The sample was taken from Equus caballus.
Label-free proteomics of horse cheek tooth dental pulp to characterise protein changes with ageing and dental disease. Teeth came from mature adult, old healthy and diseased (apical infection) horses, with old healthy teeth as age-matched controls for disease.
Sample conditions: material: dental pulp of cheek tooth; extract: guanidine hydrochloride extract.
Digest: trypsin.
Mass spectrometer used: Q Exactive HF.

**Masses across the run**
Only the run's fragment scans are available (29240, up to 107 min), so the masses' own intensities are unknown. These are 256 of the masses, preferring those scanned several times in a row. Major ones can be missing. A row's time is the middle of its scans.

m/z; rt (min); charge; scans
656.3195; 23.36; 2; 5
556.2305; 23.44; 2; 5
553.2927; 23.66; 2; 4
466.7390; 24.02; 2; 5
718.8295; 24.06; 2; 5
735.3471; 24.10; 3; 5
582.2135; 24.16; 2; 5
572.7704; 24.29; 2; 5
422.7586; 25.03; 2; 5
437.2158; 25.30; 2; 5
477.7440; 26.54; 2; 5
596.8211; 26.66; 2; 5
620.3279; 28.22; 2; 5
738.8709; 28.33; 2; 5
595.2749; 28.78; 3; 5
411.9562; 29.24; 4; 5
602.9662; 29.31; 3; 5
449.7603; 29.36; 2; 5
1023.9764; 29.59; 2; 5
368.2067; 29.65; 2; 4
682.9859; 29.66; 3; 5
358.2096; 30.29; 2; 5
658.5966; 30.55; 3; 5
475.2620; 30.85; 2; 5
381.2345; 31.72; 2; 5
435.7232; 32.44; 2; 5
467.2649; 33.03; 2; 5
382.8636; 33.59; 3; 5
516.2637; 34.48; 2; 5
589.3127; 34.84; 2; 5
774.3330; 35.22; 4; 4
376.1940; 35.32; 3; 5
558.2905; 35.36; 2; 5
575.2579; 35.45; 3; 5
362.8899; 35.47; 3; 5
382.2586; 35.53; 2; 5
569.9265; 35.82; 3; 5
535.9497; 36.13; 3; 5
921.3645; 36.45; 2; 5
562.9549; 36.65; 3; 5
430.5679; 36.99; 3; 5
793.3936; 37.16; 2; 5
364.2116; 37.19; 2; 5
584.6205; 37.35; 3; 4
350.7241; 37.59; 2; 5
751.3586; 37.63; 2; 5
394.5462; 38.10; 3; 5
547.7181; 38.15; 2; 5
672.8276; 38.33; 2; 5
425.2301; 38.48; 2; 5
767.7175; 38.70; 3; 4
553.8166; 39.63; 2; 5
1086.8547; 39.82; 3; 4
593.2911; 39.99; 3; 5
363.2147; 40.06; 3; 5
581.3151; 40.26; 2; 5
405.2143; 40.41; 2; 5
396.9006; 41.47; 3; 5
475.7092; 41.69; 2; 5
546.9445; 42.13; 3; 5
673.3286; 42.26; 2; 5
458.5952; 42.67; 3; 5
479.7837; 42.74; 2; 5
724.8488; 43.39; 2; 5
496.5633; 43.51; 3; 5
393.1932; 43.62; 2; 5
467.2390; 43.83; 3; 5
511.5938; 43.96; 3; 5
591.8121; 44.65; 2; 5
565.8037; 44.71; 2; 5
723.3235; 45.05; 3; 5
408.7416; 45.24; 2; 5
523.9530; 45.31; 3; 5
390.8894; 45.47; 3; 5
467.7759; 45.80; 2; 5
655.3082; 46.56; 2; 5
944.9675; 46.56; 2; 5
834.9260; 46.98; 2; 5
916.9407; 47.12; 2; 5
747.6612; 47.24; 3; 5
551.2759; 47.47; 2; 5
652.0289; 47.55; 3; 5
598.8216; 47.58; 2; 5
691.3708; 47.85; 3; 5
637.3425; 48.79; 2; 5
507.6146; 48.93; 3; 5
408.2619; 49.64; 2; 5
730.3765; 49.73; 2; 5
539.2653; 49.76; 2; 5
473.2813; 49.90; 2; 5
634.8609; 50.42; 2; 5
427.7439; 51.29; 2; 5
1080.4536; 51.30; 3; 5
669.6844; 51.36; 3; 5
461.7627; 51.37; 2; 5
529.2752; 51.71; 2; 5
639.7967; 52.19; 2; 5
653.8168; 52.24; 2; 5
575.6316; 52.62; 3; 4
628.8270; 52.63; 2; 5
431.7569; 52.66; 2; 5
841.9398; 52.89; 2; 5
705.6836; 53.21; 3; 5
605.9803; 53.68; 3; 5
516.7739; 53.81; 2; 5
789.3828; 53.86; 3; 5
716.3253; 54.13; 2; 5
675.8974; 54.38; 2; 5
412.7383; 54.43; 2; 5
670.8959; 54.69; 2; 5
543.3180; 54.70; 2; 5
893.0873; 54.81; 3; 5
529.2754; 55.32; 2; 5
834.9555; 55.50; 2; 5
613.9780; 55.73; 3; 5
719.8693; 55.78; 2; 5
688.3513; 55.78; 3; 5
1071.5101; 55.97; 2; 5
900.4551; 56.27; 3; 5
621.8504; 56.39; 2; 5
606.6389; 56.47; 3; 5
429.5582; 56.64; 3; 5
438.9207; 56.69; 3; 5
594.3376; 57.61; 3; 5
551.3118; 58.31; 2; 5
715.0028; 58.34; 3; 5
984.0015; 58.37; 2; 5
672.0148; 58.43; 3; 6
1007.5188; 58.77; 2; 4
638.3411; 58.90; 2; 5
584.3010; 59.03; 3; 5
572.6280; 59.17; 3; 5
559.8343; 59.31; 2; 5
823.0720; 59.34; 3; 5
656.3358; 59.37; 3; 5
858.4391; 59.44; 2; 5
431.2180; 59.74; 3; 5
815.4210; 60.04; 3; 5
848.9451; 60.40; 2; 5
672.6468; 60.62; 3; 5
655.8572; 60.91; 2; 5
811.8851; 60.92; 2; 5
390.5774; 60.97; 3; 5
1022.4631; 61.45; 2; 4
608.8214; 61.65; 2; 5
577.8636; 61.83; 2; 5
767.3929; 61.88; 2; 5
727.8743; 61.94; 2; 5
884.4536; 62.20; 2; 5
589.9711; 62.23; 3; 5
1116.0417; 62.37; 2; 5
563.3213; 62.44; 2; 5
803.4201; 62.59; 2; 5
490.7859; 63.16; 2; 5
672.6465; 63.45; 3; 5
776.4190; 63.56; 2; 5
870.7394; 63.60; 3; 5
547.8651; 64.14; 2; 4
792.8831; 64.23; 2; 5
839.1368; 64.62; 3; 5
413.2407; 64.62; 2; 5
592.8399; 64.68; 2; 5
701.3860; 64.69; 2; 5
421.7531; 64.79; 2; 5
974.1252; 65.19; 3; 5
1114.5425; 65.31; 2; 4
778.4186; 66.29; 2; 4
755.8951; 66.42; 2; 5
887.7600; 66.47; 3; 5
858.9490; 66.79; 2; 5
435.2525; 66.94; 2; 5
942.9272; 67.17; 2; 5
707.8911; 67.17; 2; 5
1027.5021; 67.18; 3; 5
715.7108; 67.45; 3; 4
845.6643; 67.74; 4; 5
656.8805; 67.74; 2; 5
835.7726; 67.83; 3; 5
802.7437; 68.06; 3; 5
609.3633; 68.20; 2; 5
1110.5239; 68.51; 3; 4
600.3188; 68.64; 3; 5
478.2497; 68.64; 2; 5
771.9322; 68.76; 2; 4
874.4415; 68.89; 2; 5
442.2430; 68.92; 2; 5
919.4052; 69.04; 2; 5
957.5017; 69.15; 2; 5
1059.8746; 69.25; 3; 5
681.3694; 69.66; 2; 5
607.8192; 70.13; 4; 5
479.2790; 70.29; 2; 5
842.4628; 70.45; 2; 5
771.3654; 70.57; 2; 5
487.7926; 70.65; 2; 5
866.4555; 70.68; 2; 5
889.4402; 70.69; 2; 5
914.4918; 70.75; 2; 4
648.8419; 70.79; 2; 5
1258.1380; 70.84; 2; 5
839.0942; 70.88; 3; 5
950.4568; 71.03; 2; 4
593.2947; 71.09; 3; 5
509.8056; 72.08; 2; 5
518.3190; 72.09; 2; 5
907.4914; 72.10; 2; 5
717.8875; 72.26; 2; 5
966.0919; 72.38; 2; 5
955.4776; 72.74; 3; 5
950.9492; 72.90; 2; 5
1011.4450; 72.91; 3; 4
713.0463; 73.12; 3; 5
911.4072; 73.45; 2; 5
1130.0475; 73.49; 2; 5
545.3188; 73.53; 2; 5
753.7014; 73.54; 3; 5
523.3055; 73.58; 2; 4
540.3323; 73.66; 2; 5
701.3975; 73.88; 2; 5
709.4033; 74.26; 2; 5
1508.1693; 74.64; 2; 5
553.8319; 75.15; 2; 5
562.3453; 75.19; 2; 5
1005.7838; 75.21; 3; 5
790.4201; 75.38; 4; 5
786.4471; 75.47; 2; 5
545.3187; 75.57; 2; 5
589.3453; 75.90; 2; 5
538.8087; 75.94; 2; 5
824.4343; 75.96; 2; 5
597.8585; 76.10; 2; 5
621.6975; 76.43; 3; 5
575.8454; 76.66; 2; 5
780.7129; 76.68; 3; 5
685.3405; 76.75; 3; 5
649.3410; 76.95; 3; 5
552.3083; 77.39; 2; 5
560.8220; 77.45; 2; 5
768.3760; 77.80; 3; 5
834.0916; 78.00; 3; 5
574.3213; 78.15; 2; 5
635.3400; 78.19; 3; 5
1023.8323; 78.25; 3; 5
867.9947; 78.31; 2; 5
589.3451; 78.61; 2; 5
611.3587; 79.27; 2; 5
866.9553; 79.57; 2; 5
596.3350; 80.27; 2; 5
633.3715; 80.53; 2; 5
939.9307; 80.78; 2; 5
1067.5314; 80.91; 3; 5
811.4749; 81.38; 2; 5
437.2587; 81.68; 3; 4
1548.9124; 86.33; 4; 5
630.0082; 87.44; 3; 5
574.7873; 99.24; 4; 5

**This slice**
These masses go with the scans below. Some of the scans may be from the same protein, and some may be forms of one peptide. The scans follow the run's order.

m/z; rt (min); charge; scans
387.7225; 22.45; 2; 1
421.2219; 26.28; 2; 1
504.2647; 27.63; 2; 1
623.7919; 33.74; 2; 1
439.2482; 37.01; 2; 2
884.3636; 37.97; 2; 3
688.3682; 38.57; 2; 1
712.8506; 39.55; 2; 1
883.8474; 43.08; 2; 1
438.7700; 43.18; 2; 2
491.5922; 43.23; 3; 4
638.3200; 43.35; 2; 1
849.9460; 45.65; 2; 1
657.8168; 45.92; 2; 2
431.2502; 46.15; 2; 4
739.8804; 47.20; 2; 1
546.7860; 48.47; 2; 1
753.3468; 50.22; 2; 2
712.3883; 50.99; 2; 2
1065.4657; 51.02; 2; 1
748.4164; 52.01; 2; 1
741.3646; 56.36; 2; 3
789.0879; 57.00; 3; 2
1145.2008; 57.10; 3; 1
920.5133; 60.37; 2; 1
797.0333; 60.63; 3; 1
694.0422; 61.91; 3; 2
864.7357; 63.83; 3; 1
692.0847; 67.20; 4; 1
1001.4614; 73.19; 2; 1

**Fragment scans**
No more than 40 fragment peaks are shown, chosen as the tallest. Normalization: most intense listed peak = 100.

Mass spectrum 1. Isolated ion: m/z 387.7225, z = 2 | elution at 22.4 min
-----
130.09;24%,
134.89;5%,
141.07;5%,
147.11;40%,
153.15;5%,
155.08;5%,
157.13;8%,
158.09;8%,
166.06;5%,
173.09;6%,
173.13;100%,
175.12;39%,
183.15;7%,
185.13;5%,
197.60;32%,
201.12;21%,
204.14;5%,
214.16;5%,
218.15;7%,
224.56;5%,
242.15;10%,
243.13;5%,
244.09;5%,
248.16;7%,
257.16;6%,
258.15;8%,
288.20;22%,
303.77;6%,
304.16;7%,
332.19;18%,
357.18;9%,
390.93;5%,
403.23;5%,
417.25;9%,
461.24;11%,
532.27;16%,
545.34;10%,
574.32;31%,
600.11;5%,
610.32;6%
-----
Assignment: SIIENAK [98%]
Source protein: MICOS complex subunit MIC60 (IMMT, F6R6Y0)
Ions assigned: a2 (173.13), y1 (147.11), y5 (574.32), y1-NH3 (130.09), b2 (201.12), y3 (332.19), y4 (461.24), int(IEN) (357.18), y2 (218.15), b6-H2O (610.32), int(IE) (243.13), int(EN) (244.09)

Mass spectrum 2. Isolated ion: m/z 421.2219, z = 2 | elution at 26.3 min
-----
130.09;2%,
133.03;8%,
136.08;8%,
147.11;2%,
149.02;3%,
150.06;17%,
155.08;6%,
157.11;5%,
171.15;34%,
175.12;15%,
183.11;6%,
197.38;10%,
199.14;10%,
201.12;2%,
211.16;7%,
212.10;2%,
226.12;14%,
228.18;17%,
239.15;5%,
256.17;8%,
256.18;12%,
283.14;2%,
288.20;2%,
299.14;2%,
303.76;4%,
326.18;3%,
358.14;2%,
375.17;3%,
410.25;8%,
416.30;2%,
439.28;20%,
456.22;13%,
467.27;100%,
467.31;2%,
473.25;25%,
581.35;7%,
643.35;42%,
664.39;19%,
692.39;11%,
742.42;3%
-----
Assignment: RVPGGPQM [95%]
Source protein: Methanethiol oxidase (SELENBP1, A0A5F5PKV5)
Ions assigned: b5 (467.27), a5 (439.28), a7 (664.39), y1 (150.06), a2 (228.18), b2 (256.18), b7 (692.39), b4 (410.25), b2-NH3 (239.15), y3 (375.17), int(GPQ) (283.14), int(PGG) (212.10), y3-NH3 (358.14)

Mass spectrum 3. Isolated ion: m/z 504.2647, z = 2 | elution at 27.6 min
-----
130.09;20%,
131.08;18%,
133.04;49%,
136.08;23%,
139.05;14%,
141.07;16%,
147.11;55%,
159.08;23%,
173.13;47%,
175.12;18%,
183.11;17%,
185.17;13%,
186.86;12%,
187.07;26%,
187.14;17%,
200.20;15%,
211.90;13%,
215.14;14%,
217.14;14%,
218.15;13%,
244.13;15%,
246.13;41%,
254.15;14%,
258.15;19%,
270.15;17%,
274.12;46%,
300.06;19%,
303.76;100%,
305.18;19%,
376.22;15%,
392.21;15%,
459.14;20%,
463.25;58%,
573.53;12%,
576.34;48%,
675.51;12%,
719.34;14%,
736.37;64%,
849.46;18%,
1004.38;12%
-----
Assignment: ASLC[Carbamidomethyl]ISTQK [99%]
Source protein: Poly [ADP-ribose] polymerase (PARP1, A0A3Q2HCI1)
Ions assigned: y6 (736.37), y4 (463.25), y1 (147.11), imm C(cam) (133.04), y5 (576.34), b2 (159.08), y1-NH3 (130.09), y2-NH3 (258.15), a2 (131.08), y7 (849.46), b2-H2O (141.07), y3 (376.22), y6-NH3 (719.34), b3-H2O (254.15)

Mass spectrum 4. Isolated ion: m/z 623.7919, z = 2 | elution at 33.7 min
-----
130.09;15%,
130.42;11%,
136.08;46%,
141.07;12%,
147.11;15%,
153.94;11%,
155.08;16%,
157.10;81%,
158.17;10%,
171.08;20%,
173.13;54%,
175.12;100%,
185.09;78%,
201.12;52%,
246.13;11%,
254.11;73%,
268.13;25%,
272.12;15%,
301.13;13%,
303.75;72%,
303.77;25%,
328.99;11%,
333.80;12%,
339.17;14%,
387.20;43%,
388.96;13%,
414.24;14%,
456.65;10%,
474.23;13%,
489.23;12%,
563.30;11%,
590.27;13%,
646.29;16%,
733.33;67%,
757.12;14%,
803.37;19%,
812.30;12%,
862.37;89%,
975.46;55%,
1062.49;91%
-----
Assignment: SPSLESC[Carbamidomethyl]VPDR [99%]
Source protein: Prothrombin (F2, F7BFJ1)
Ions assigned: y1 (175.12), y9 (1062.49), y7 (862.37), a2 (157.10), b2 (185.09), b3-H2O (254.11), y6 (733.33), y8 (975.46), int(SL-CO) (173.13), int(SL) (201.12), y3 (387.20), y5 (646.29), b3 (272.12)

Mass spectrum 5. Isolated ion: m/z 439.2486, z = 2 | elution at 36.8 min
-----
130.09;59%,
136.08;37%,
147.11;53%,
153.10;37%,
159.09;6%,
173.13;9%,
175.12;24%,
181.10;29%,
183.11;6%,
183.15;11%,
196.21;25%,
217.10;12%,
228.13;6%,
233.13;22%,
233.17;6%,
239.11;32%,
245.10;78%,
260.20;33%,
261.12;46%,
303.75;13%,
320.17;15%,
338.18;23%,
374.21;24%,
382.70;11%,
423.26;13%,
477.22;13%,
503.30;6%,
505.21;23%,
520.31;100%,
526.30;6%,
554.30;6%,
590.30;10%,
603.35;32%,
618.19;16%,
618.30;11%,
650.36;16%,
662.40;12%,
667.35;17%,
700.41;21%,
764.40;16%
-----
Assignment: LPM[Oxidation]PYLK [99%]
Source protein: Methanethiol oxidase (SELENBP1, A0A5F5PKV5)
Ions assigned: y4 (520.31), y1-NH3 (130.09), y1 (147.11), imm Y (136.08), y2 (260.20), y5-CH4SO (603.35), int(PYL) (374.21), int(PM[Oxidation]PY) (505.21), y6-CH4SO (700.41), y5 (667.35), y6 (764.40), y3 (423.26), y6^2+ (382.70), b5 (618.30), a2 (183.15), a5 (590.30), b5-CH4SO (554.30)

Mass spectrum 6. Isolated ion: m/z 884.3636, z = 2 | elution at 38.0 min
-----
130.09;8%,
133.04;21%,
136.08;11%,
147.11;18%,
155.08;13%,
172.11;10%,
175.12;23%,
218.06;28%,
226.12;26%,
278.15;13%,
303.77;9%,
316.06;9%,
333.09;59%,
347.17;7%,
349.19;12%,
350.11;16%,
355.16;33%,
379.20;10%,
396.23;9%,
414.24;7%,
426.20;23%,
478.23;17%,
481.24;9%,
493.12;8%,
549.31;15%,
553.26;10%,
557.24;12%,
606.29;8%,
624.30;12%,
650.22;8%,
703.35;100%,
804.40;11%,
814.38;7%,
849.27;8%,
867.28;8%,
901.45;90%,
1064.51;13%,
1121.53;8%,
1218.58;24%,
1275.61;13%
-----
Assignment: C[Carbamidomethyl]GDC[Carbamidomethyl]GPGYPTPQEAMK [99%]
Source protein: Methanethiol oxidase (SELENBP1, A0A5F5PKV5)
Ions assigned: y6 (703.35), y8 (901.45), b3 (333.09), int(PQE) (355.16), b2 (218.06), int(PQ) (226.12), y11 (1218.58), int(PQEA) (426.20), a1 (133.04), y1 (147.11), y4 (478.23), y9 (1064.51), int(GP) (155.08), y12 (1275.61), y2 (278.15), y3 (349.19), int(PTPQEA) (624.30), int(PQEAM) (557.24), imm Y (136.08), y7 (804.40), int(PTPQE) (553.26), b8-H2O (849.27), b8 (867.28), y1-NH3 (130.09), y10 (1121.53), b4 (493.12), y5 (606.29)

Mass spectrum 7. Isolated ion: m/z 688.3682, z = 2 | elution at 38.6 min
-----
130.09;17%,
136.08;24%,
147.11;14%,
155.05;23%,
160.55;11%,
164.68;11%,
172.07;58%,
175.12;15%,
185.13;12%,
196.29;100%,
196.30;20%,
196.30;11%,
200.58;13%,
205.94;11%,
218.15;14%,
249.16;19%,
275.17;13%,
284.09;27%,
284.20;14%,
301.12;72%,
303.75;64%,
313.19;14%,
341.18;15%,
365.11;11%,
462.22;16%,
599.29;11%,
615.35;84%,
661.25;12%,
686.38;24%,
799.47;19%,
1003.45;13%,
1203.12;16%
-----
Assignment: GNEIYIAPSGVQK [99%]
Source protein: Methylthioribulose-1-phosphate dehydratase (APIP, A0A9L0RFT4)
Ions assigned: y6 (615.35), b3 (301.12), b2 (172.07), b3-NH3 (284.09), y7 (686.38), imm Y (136.08), b2-NH3 (155.05), y8 (799.47), y1-NH3 (130.09), int(PSGV) (341.18), y1 (147.11), y2 (275.17), int(IA) (185.13)

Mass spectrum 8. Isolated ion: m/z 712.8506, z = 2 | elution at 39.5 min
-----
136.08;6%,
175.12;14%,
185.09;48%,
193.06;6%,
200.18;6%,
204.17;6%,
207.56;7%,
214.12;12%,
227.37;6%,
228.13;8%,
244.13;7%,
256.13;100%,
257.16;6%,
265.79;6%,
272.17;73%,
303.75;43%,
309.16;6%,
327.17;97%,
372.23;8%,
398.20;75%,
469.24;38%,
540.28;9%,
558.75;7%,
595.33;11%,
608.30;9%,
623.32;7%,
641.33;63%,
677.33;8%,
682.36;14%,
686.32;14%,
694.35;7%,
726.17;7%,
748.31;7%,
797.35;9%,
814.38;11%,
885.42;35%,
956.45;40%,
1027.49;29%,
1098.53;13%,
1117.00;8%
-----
Assignment: [Acetyl]-AAAAAAAAQGGGGGEPR [99%]
Source protein: Mitogen-activated protein kinase (MAPK3, F7C0M6)
Ions assigned: b3 (256.13), b4 (327.17), b5 (398.20), y2 (272.17), b2 (185.09), y11 (956.45), b6 (469.24), y10 (885.42), y12 (1027.49), y8 (686.32), y1 (175.12), y13 (1098.53), int(AAA) (214.12), y9 (814.38), y9-NH3 (797.35), b7 (540.28), a3 (228.13), b4-H2O (309.16)

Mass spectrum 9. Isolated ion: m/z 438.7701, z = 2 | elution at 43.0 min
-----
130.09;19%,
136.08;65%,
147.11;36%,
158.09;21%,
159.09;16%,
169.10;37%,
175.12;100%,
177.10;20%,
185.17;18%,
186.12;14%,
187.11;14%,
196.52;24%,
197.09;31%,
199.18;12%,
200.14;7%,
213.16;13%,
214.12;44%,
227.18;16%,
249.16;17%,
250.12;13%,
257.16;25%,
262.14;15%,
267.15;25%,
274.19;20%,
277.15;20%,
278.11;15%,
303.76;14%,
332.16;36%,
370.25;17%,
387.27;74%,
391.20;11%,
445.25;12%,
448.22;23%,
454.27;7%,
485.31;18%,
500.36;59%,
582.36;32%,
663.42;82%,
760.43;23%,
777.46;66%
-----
Assignment: VNYLLVR [99%]
Source protein: C-type lectin domain-containing protein (LOC100062827, A0A3Q2I4D3)
Ions assigned: y1 (175.12), y5 (663.42), y3 (387.27), y6 (777.46), imm Y (136.08), y4 (500.36), b2 (214.12), b2-NH3 (197.09), y2-NH3 (257.16), y6-NH3 (760.43), y1-NH3 (158.09), int(YL) (277.15), y2 (274.19), int(LV-CO) (185.17), int(YL-CO) (249.16), y3-NH3 (370.25), int(LL) (227.18), int(NY) (278.11), a2 (186.12), int(LV) (213.16), int(NY-CO) (250.12), int(LL-CO) (199.18), int(NYL) (391.20)

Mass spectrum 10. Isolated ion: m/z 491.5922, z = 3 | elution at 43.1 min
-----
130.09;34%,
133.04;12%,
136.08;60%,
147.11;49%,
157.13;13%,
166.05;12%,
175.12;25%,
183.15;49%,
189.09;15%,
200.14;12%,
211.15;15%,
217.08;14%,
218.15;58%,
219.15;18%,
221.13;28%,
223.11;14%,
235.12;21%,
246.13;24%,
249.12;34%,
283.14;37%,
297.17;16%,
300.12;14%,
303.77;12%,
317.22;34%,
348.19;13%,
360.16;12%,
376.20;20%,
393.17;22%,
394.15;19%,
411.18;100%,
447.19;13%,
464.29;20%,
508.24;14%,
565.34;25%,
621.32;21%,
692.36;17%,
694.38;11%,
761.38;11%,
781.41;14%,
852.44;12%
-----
Assignment: C[Carbamidomethyl]LHPLASETFVAK [99%]
Source protein: Four and a half LIM domains protein 1 (FHL1, A0A9L0R1E1)
Ions assigned: b3 (411.18), y2 (218.15), y1 (147.11), int(PL-CO) (183.15), int(TF) (249.12), y3 (317.22), y1-NH3 (130.09), int(TF-CO) (221.13), y5 (565.34), a2 (246.13), b3-H2O (393.17), int(HP) (235.12), b5 (621.32), y4 (464.29), b6 (692.36), int(SE-CO) (189.09), int(PL) (211.15), y7 (781.41), int(SE) (217.08), b4 (508.24), int(TFV) (348.19), y8 (852.44), y2-H2O (200.14), a1 (133.04), y6 (694.38), b7-H2O (761.38)

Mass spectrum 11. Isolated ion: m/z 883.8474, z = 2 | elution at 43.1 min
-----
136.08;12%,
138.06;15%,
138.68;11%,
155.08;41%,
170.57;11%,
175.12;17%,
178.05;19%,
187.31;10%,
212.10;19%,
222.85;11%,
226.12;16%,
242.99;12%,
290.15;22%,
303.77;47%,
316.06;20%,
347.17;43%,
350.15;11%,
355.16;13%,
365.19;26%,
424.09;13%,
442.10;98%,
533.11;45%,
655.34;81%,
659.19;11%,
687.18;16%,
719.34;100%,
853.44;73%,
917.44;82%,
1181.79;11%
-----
Assignment: C[Pyro-carbamidomethyl]GDC[Carbamidomethyl]GPGYPTPQEAM[Oxidation]K [35%]
Source protein: Methanethiol oxidase (SELENBP1, A0A5F5PKV5), if the peptide is right
Ions assigned: y6 (719.34), y8 (917.44), y6-CH4SO (655.34), y8-CH4SO (853.44), b5 (533.11), y3-H2O (347.17), y3 (365.19), b3 (316.06), int(GPG) (212.10), b7 (687.18), int(PQE) (355.16), imm Y (136.08), a7 (659.19)

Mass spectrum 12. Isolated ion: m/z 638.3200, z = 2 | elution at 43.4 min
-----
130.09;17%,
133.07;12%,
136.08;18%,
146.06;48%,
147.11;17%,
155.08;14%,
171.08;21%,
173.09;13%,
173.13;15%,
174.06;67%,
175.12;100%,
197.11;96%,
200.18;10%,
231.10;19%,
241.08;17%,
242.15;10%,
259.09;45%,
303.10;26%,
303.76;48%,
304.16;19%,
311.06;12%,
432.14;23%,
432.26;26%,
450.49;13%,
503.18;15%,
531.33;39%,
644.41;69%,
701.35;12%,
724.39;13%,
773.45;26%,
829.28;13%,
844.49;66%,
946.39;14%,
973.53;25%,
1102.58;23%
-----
Assignment: [Acetyl]-MEEAELVKER [99%]
Source protein: Palmdelphin (PALMD, A0A9L0S8B3)
Ions assigned: y1 (175.12), y5 (644.41), b1 (174.06), y7 (844.49), a1 (146.06), int(EE) (259.09), y4 (531.33), y6 (773.45), y3 (432.26), b2 (303.10), y8 (973.53), y9 (1102.58), b3 (432.14), y2 (304.16), int(EE-CO) (231.10), int(EE-H2O) (241.08), b4 (503.18)

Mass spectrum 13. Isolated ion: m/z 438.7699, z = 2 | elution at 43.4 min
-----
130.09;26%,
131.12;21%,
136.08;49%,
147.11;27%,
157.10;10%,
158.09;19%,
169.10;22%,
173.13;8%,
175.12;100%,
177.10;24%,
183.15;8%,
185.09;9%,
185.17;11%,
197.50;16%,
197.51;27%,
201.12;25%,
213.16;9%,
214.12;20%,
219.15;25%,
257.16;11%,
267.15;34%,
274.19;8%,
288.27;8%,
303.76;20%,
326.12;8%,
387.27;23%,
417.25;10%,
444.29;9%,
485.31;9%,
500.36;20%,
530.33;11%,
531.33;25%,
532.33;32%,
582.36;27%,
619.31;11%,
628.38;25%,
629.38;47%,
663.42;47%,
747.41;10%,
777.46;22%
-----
The same precursor as scan 9 and at about the same time. Recurring here: scan 9's b2, y1, y2, y3, y4, y5 and y6.
Assignment: VNYLLVR [99%]
Source protein: C-type lectin domain-containing protein (LOC100062827, A0A3Q2I4D3)
Ions assigned: y1 (175.12), imm Y (136.08), y5 (663.42), y3 (387.27), y6 (777.46), y4 (500.36), b2 (214.12), y1-NH3 (158.09), y2-NH3 (257.16), y2 (274.19)

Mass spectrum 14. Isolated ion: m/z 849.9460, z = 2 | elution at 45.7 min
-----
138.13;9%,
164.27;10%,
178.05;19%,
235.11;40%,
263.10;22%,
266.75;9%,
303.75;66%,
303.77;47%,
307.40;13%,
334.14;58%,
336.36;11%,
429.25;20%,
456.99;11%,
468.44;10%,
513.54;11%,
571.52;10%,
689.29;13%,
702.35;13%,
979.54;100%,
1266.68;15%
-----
Assignment: DFAVSTVPVSSPSHLR [90%]
Source protein: DDAH family member 2, ADMA-independent (DDAH2, F6TY61)
Ions assigned: y9 (979.54), b3 (334.14), a2 (235.11), b2 (263.10), y12 (1266.68), b7-H2O (702.35)

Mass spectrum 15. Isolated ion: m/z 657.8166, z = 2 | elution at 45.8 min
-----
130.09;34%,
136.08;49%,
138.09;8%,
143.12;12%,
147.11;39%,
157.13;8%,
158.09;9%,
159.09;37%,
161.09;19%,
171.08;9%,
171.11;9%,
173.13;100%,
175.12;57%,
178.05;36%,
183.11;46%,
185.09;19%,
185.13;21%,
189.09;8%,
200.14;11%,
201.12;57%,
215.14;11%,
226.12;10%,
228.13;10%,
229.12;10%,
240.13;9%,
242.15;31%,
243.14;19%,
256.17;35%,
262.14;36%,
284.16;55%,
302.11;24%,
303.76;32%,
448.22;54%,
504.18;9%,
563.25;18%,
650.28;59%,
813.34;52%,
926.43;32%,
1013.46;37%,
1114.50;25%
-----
Assignment: VTTSLYSDWDK [99%]
Source protein: Methanethiol oxidase (SELENBP1, A0A5F5PKV5)
Ions assigned: a2 (173.13), y5 (650.28), b2 (201.12), b3-H2O (284.16), y3 (448.22), y6 (813.34), imm Y (136.08), b2-H2O (183.11), y1 (147.11), y8 (1013.46), imm W (159.09), y2 (262.14), y1-NH3 (130.09), y7 (926.43), y9 (1114.50), int(DW) (302.11), int(TS-CO) (161.09), y4 (563.25), int(SDWD) (504.18), int(TS-H2O) (171.08), int(TS) (189.09)

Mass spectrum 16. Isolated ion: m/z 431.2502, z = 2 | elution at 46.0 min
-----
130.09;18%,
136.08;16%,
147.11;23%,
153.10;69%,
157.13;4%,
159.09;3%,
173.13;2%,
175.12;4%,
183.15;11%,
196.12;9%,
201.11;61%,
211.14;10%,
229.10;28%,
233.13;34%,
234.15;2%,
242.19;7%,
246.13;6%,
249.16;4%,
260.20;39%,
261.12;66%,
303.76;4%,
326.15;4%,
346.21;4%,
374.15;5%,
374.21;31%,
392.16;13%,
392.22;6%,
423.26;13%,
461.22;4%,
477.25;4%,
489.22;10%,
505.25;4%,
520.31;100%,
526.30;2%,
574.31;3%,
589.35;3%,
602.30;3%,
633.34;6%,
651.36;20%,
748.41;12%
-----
Compared with scan 5, this peptide measures about 16.00 Da lighter. The peaks in common include that scan's y1, y2, y3 and y4. Shifted by that mass: scan 5's b5 to 602.30, y5 to 651.36, y6 to 748.41.
Assignment: LPMPYLK [99%]
Source protein: Methanethiol oxidase (SELENBP1, A0A5F5PKV5)
Ions assigned: y4 (520.31), y2 (260.20), int(PYL) (374.21), y1 (147.11), y5 (651.36), y1-NH3 (130.09), imm Y (136.08), int(MPY) (392.16), y3 (423.26), y6 (748.41), a2 (183.15), int(PMPY) (489.22), b2 (211.14), y2-H2O (242.19), int(PMP) (326.15), int(MPYL) (505.25), b5 (602.30), a5 (574.31)

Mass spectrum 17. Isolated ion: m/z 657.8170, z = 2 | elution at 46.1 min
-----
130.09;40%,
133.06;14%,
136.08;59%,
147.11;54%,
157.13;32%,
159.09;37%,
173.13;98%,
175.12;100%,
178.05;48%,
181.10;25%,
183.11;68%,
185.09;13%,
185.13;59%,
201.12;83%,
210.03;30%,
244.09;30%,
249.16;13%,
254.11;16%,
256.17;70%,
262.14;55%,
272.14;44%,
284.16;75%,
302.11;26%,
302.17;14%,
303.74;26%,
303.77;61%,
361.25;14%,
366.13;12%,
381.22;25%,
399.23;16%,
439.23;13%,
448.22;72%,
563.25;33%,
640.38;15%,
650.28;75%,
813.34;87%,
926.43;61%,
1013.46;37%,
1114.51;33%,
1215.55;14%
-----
Same precursor as scan 15 and at about the same time. Recurring here: that scan's y2, y3, y4, y5, y6, y7, y8 and y9.
Assignment: VTTSLYSDWDK [99%]
Source protein: Methanethiol oxidase (SELENBP1, A0A5F5PKV5)
Ions assigned: a2 (173.13), y6 (813.34), b2 (201.12), y5 (650.28), b3-H2O (284.16), y3 (448.22), b2-H2O (183.11), y7 (926.43), imm Y (136.08), y2 (262.14), y1 (147.11), y1-NH3 (130.09), y8 (1013.46), imm W (159.09), y4 (563.25), y9 (1114.51), int(DW) (302.11), y10 (1215.55), b3 (302.17), int(YSD) (366.13)

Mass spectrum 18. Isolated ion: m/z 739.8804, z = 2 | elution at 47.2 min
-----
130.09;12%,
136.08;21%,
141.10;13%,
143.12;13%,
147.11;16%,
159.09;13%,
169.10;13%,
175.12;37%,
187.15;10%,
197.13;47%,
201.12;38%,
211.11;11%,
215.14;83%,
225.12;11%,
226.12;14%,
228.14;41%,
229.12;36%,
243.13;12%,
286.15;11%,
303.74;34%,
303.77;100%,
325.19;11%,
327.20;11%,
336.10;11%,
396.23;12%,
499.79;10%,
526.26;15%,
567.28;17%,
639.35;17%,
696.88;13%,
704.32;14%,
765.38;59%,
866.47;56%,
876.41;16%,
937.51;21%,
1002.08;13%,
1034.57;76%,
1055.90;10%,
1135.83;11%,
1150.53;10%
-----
Assignment: ELSDPAGAVIYTSR [99%]
Source protein: Phosphoribosylformylglycinamidine synthase (PFAS, F7DW21)
Ions assigned: a2 (215.14), y10 (1034.57), y8 (866.47), int(GAV) (228.14), y1 (175.12), imm Y (136.08), y9 (937.51), y5 (639.35), y4 (526.26), int(PAG) (226.12), b2 (243.13), y7-H2O^2+ (396.23), b2-H2O (225.12)

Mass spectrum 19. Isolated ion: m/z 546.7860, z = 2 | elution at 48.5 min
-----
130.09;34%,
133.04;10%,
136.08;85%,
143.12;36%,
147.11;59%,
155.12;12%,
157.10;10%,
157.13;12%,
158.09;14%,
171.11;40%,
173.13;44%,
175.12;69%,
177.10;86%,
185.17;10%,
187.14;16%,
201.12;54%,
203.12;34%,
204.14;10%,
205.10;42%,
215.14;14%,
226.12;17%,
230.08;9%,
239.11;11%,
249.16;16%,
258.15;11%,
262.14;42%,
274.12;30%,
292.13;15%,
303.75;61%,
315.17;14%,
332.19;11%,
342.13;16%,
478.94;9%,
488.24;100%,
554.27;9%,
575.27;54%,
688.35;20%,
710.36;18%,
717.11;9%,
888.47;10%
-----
Assignment: GFSLLSPEDK [99%]
Source protein: Poly [ADP-ribose] polymerase (PARP1, A0A3Q2HCI1)
Ions assigned: y4 (488.24), a2 (177.10), y1 (147.11), int(SL) (201.12), y5 (575.27), int(SL-CO) (173.13), y2 (262.14), b2 (205.10), y1-NH3 (130.09), b3-H2O (274.12), y6 (688.35), int(PED) (342.13), b3 (292.13), y8 (888.47)

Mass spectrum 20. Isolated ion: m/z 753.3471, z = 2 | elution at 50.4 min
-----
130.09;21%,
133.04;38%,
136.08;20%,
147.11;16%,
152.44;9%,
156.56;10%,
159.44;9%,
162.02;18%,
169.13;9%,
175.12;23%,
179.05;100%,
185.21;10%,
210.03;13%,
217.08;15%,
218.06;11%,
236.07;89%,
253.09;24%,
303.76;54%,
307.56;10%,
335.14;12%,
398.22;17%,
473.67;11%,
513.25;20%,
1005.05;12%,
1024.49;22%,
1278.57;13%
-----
Assignment: FLHDPAASQGFVGC[Carbamidomethyl] [90%]
Source protein: Methanethiol oxidase (SELENBP1, A0A5F5PKV5)
Ions assigned: y1 (179.05), y2 (236.07), imm C(cam) (133.04), int(HD) (253.09), b10 (1024.49), b4 (513.25), b3 (398.22), y3 (335.14), y2-H2O (218.06)

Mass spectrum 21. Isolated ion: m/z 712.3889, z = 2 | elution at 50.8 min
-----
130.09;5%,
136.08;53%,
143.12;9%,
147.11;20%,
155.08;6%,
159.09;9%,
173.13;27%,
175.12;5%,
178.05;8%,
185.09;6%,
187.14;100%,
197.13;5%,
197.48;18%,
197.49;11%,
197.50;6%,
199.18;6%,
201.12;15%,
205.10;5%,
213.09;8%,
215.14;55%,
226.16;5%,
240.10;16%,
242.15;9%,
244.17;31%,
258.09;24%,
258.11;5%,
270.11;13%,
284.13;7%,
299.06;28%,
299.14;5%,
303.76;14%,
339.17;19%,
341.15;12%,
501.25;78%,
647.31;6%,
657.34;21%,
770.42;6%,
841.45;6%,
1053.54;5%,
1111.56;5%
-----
Assignment: TLVGPDALGVPC[Carbamidomethyl]PK [99%]
Source protein: Procollagen C-endopeptidase enhancer (PCOLCE, F6WZ69)
Ions assigned: a2 (187.14), y4 (501.25), b2 (215.14), y2 (244.17), int(PC[Carbamidomethyl]) (258.09), y6 (657.34), y1 (147.11), int(GPD) (270.11), int(GPDA) (341.15), int(ALG) (242.15), int(PD) (213.09), int(PDA) (284.13), y8 (841.45), int(GP) (155.08), y7 (770.42), int(PD-CO) (185.09), y10 (1053.54), b2-H2O (197.13), y1-NH3 (130.09), y2-H2O (226.16)

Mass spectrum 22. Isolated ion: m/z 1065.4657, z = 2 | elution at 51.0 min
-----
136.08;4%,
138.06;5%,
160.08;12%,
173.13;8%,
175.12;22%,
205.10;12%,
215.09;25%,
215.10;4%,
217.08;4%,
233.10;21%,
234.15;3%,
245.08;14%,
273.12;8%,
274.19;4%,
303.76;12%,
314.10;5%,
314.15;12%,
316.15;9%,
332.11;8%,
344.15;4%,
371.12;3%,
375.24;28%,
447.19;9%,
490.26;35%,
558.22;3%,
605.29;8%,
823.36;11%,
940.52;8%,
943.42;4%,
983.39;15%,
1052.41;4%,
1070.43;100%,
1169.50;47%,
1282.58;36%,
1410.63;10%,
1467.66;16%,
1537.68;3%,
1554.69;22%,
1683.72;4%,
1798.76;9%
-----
Assignment: MTVDESGQLVSC[Carbamidomethyl]SMDDTVR [99%]
Source protein: WD repeat-containing protein 1 (WDR1, F6Z8W0)
Ions assigned: y9 (1070.43), y10 (1169.50), y11 (1282.58), y4 (490.26), y3 (375.24), b2-H2O (215.09), y14 (1554.69), y1 (175.12), b2 (233.10), y13 (1467.66), y8 (983.39), int(DE) (245.08), a2 (205.10), b3-H2O (314.15), y7 (823.36), y12 (1410.63), b4 (447.19), y16 (1798.76), int(TVD) (316.15), int(DES) (332.11), y5 (605.29), int(SGQ) (273.12), int(DES-H2O) (314.10), b9-H2O (943.42), y9-H2O (1052.41), int(ES) (217.08), int(VD) (215.10), int(VDE) (344.15), y15 (1683.72), y2 (274.19), y14-NH3 (1537.68), b5-H2O (558.22)

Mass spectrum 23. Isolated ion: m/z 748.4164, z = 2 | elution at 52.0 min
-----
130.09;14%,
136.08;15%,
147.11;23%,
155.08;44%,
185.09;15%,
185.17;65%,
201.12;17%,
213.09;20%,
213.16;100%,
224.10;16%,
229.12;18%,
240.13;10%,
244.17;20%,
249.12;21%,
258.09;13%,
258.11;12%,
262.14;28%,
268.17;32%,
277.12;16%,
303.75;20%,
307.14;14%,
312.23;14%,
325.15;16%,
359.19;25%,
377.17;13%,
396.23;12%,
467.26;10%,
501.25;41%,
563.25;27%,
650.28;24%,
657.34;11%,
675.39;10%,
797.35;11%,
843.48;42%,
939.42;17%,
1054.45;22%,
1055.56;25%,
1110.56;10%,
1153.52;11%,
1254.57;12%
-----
Assignment: VLVEPDPAAGVAVMK [90%]
Source protein: Enoyl-CoA delta isomerase 1, mitochondrial (ECI1, A0A9L0T0L9)
Ions assigned: b2 (213.16), a2 (185.17), y9 (843.48), y11 (1055.56), y1 (147.11), b3 (312.23), y1-NH3 (130.09), int(PAAGV) (396.23), y7 (675.39), int(PAAGVA) (467.26), int(PAA) (240.13)
Probably mixed in: GPSTVDAAFSWDDK/2 at m/z 748.34, with b2 (155.08), y2 (262.14), y3 (377.17), y4 (563.25), y5 (650.28), y6 (797.35), y8 (939.42), y9 (1054.45), y10 (1153.52), y11 (1254.57)

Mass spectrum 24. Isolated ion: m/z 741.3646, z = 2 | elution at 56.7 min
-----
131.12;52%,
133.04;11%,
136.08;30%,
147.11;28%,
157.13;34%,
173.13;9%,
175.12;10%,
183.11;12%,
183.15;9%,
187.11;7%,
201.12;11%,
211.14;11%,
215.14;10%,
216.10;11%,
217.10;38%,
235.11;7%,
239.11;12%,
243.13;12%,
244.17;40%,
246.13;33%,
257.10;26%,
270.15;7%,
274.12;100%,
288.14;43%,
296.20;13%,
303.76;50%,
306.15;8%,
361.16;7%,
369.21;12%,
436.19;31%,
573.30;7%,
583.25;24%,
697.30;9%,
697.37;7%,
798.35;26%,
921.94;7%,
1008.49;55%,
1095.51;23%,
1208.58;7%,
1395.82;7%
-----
Assignment: LC[Carbamidomethyl]LSPLTNFC[Carbamidomethyl]EK [99%]
Source protein: Enoyl reductase (ER) domain-containing protein (LOC111772842, A0A3Q2HYX3)
Ions assigned: b2 (274.12), y8 (1008.49), a2 (246.13), y3 (436.19), y1 (147.11), y6 (798.35), y4 (583.25), y9 (1095.51), imm C(cam) (133.04), y5 (697.30), int(PLTNF) (573.30), int(C[Carbamidomethyl]LS) (361.16)

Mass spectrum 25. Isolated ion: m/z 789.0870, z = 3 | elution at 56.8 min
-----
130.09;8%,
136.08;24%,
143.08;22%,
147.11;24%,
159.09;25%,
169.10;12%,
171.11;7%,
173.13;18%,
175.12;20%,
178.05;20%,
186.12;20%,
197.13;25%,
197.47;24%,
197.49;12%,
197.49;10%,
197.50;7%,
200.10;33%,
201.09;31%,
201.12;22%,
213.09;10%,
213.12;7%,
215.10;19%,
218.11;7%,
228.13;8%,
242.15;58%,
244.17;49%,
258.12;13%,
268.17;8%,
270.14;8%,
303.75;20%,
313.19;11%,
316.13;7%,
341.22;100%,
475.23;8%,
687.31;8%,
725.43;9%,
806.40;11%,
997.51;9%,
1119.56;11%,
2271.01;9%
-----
Assignment: AAVAWEAGKPLC[Carbamidomethyl]IEEVEVAPPK at M+1 [90%]
Source protein: Enoyl reductase (ER) domain-containing protein (LOC111772842, A0A3Q2HYX3)
Ions assigned: y3 (341.22), b3 (242.15), y2 (244.17), int(EA) (201.09), imm W (159.09), y1 (147.11), b2 (143.08), int(GK) (186.12), int(AW) (258.12), int(AP) (169.10), b4 (313.19), y9 (997.51), int(VAP) (268.17), y1-NH3 (130.09), int(WE) (316.13), y3^2+ (171.11)

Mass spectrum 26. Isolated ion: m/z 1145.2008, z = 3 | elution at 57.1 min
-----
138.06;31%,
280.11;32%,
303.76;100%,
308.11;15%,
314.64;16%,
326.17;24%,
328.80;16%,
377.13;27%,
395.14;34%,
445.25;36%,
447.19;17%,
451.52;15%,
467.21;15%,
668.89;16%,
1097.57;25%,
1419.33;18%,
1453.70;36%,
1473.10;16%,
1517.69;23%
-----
Assignment: C[Carbamidomethyl]FSIDNPGYEPEVVAVHPSGDM[Oxidation]VAVGGADGNVR at M+2 [40%]; or C[Carbamidomethyl]FSIDNPGYEPEVVAVHP[Oxidation]SGDMVAVGGADGNVR at M+2 [10%]; or C[Carbamidomethyl]FSIDNP[Oxidation]GYEPEVVAVHPSGDMVAVGGADGNVR at M+2 [10%]
Source protein: WD repeat-containing protein 1 (WDR1, F6Z8W0), if the peptide is right
Ions assigned under the best match: y29-H2O^2+ (1453.70), y4 (445.25), b3 (395.14), a2 (280.11), b3-H2O (377.13), y12-CH4SO (1097.57), int(PEV) (326.17), y16 (1517.69), b2 (308.11)

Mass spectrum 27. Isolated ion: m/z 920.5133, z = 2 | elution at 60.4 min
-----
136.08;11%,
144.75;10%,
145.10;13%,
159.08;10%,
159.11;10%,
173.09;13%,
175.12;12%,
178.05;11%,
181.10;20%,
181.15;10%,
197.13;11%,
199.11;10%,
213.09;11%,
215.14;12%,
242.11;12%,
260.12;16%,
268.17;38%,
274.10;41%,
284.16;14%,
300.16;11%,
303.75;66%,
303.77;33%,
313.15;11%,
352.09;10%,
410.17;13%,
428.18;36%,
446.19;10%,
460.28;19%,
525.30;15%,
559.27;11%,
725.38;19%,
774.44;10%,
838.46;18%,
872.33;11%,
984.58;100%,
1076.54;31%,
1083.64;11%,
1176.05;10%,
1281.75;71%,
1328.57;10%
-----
Assignment: TASADLPTVPLGSAVEAIK [90%]
Source protein: MICOS complex subunit MIC60 (IMMT, F6R6Y0)
Ions assigned: y10 (984.58), y13 (1281.75), int(SAD) (274.10), int(PLG) (268.17), b5-H2O (428.18), int(PT-H2O) (181.10), y4 (460.28), b3 (260.12), int(PLGSAV) (525.30), b2 (173.09), a2 (145.10), b3-H2O (242.11), int(VP) (197.13), y11 (1083.64), b6 (559.27), b4-H2O (313.15), int(ADL) (300.16), int(PT) (199.11), int(AS) (159.08), y8 (774.44), b5 (446.19)

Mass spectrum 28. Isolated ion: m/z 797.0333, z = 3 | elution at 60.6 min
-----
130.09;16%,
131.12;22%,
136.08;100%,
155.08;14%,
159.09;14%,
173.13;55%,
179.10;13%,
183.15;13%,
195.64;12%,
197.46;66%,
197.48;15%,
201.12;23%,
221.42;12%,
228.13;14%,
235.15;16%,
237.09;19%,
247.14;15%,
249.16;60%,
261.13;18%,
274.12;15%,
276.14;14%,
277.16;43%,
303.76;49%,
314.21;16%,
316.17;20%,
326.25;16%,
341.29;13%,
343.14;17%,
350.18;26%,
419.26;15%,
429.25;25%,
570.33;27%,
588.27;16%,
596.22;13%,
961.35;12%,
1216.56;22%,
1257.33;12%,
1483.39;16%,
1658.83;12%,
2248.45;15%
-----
Assignment: not identified

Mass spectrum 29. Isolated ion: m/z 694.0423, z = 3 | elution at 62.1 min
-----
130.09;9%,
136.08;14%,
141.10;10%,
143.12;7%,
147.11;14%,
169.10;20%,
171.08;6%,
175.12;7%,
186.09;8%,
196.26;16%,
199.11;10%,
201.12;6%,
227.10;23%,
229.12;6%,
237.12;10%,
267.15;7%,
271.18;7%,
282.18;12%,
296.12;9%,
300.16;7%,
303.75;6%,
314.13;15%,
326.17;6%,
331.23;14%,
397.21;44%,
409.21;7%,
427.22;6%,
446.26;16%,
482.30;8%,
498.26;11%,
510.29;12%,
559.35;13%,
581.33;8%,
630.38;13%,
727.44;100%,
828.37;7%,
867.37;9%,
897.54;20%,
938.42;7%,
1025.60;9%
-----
Assignment: GVPESLASGEGAGAGLPALDLAK [90%]
Source protein: DDAH family member 2, ADMA-independent (DDAH2, F6TY61)
Ions assigned: y7 (727.44), int(PALD) (397.21), y9 (897.54), y4 (446.26), int(PES) (314.13), y1 (147.11), y3 (331.23), y6 (630.38), y5 (559.35), int(PALDL) (510.29), int(LPA) (282.18), int(PESLA) (498.26), y1-NH3 (130.09), int(PES-H2O) (296.12), y11 (1025.60), int(GAG) (186.09), int(PALDLA) (581.33), int(ALD) (300.16), int(VPE) (326.17), y2-NH3 (201.12), int(PESL) (427.22)

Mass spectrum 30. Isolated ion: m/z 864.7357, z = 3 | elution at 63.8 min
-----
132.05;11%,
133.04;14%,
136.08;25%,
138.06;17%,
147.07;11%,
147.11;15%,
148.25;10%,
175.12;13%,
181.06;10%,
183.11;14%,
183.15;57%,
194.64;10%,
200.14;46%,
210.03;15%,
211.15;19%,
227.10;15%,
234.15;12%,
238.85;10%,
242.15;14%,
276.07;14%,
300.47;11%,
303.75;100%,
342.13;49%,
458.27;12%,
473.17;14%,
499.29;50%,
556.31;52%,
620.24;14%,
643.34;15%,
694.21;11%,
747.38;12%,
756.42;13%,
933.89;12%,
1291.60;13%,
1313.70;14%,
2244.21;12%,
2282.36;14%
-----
Assignment: IQPEDMFVC[Carbamidomethyl]DINEQDLSGPPASK at M+2 [85%]
Source protein: Methylthioribulose-1-phosphate dehydratase (APIP, A0A9L0RFT4)
Ions assigned: y6 (556.31), y5 (499.29), int(PED) (342.13), y1 (147.11), y7 (643.34), imm C(cam) (133.04), int(PEDMF) (620.24), b2 (242.15), int(PEDM) (473.17), y8 (756.42), y2 (234.15)

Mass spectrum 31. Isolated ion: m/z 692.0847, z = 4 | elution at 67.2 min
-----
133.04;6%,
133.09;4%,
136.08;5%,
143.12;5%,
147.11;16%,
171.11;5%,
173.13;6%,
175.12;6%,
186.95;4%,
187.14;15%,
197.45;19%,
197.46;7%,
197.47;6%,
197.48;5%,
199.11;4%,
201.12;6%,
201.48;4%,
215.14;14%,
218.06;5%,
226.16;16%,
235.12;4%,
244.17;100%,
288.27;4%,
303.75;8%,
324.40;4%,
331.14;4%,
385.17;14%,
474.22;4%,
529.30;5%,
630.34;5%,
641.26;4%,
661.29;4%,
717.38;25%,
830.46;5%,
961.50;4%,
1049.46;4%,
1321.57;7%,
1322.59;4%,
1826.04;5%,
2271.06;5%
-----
Assignment: C[Carbamidomethyl]GLGTPHTSHC[Carbamidomethyl]LPTGEVMISTLGDPK [90%]
Source protein: Methanethiol oxidase (SELENBP1, A0A5F5PKV5)
Ions assigned: y2 (244.17), y7 (717.38), y2-H2O (226.16), y1 (147.11), int(TL-CO) (187.14), int(PTGE) (385.17), int(TL) (215.14), b12 (1321.57), a1 (133.04), int(IS) (201.12), int(IS-CO) (173.13), int(GL) (171.11), b2 (218.06), y6 (630.34), y8 (830.46), y5 (529.30), int(GL-CO) (143.12), int(TP) (199.11), y9 (961.50), b3 (331.14), b12^2+ (661.29), int(PH) (235.12)

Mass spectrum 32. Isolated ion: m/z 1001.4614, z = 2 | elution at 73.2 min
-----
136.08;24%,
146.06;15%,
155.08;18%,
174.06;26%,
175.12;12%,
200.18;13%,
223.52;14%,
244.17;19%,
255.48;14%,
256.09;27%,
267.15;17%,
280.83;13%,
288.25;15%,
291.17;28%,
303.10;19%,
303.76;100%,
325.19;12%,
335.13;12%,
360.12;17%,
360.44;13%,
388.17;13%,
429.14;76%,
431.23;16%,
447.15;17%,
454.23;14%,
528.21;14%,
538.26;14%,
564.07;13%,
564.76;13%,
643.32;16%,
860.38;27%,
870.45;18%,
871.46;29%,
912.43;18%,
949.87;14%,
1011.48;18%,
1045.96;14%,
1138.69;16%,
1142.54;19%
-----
Assignment: [Acetyl]-MEGSVSNLMVC[Carbamidomethyl]NLAYSGK [99%]
Source protein: 26S proteasome non-ATPase regulatory subunit 10 (PSMD10, F6V2T7)
Ions assigned: b4-H2O (429.14), y3 (291.17), b8 (860.38), b1 (174.06), imm Y (136.08), y10 (1142.54), b2 (303.10), y9 (1011.48), y8 (912.43), b4 (447.15), b3 (360.12), a1 (146.06), b5-H2O (528.21), y4 (454.23), int(C[Carbamidomethyl]NL) (388.17)

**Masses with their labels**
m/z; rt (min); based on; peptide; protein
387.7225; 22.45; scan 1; SIIENAK; IMMT
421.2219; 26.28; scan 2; RVPGGPQM; SELENBP1
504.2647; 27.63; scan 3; ASLC[Carbamidomethyl]ISTQK; PARP1
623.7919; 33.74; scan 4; SPSLESC[Carbamidomethyl]VPDR; Prothrombin (F7BFJ1)
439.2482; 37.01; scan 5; LPM[Oxidation]PYLK; SELENBP1
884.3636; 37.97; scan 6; C[Carbamidomethyl]GDC[Carbamidomethyl]GPGYPTPQEAMK; SELENBP1
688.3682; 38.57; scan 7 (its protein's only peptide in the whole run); GNEIYIAPSGVQK; APIP (rests on one peptide)
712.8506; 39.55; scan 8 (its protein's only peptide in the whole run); [Acetyl]-AAAAAAAAQGGGGGEPR; MAPK3 (rests on one peptide)
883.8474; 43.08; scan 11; C[Pyro-carbamidomethyl]GDC[Carbamidomethyl]GPGYPTPQEAM[Oxidation]K (only a guess); SELENBP1, if the peptide is right
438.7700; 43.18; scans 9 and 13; VNYLLVR; C-type lectin domain-containing protein (A0A3Q2I4D3)
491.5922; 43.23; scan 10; C[Carbamidomethyl]LHPLASETFVAK; FHL1
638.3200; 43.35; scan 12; [Acetyl]-MEEAELVKER; PALMD
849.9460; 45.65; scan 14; DFAVSTVPVSSPSHLR; DDAH2
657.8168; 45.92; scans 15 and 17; VTTSLYSDWDK; SELENBP1
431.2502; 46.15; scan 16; LPMPYLK; SELENBP1
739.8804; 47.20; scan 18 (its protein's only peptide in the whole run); ELSDPAGAVIYTSR; PFAS (rests on one peptide)
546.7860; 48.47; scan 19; GFSLLSPEDK; PARP1
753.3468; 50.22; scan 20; FLHDPAASQGFVGC[Carbamidomethyl]; SELENBP1
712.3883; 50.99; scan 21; TLVGPDALGVPC[Carbamidomethyl]PK; PCOLCE
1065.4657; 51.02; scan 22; MTVDESGQLVSC[Carbamidomethyl]SMDDTVR; WDR1
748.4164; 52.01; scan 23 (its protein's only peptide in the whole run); VLVEPDPAAGVAVMK; ECI1 (rests on one peptide)
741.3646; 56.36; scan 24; LC[Carbamidomethyl]LSPLTNFC[Carbamidomethyl]EK; Enoyl reductase (ER) domain-containing protein (A0A3Q2HYX3)
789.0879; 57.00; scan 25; AAVAWEAGKPLC[Carbamidomethyl]IEEVEVAPPK at M+1; Enoyl reductase (ER) domain-containing protein (A0A3Q2HYX3)
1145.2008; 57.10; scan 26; C[Carbamidomethyl]FSIDNPGYEPEVVAVHPSGDM[Oxidation]VAVGGADGNVR at M+2 (only a guess); WDR1, if the peptide is right
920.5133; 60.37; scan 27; TASADLPTVPLGSAVEAIK; IMMT
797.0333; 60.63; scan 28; no label; -
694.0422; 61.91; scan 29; GVPESLASGEGAGAGLPALDLAK; DDAH2
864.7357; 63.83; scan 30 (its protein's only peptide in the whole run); IQPEDMFVC[Carbamidomethyl]DINEQDLSGPPASK at M+2; APIP (rests on one peptide)
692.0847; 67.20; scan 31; C[Carbamidomethyl]GLGTPHTSHC[Carbamidomethyl]LPTGEVMISTLGDPK; SELENBP1
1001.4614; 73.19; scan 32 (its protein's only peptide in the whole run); [Acetyl]-MEGSVSNLMVC[Carbamidomethyl]NLAYSGK; PSMD10 (rests on one peptide)

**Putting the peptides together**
- Scans 1 and 27: 2 peptides of MICOS complex subunit MIC60 (IMMT, F6R6Y0). These scans cover residues 305-311 and 580-598 of its 756 residues.
- Scans 2, 5, 6, 15, 16, 17, 20 and 31: 6 peptides of Methanethiol oxidase (SELENBP1, A0A5F5PKV5). These scans cover residues 31-46, 89-95, 157-182, 281-294, 408-415 and 427-437 of its 498 residues. Scan 11 may belong here too.
- Scans 3 and 19: 2 peptides of Poly [ADP-ribose] polymerase (PARP1, A0A3Q2HCI1). These scans cover residues 183-192 and 426-434 of its 1086 residues.
- Scans 7 and 30: 2 peptides of Methylthioribulose-1-phosphate dehydratase (APIP, A0A9L0RFT4). These scans cover residues 120-132 and 135-157 of its 309 residues.
- Scans 14 and 29: 2 peptides of DDAH family member 2, ADMA-independent (DDAH2, F6TY61). These scans cover residues 18-40 and 158-173 of its 285 residues.
- Scans 24 and 25: 2 peptides of Enoyl reductase (ER) domain-containing protein (LOC111772842, A0A3Q2HYX3). These scans cover residues 12-33 and 104-115 of its 380 residues.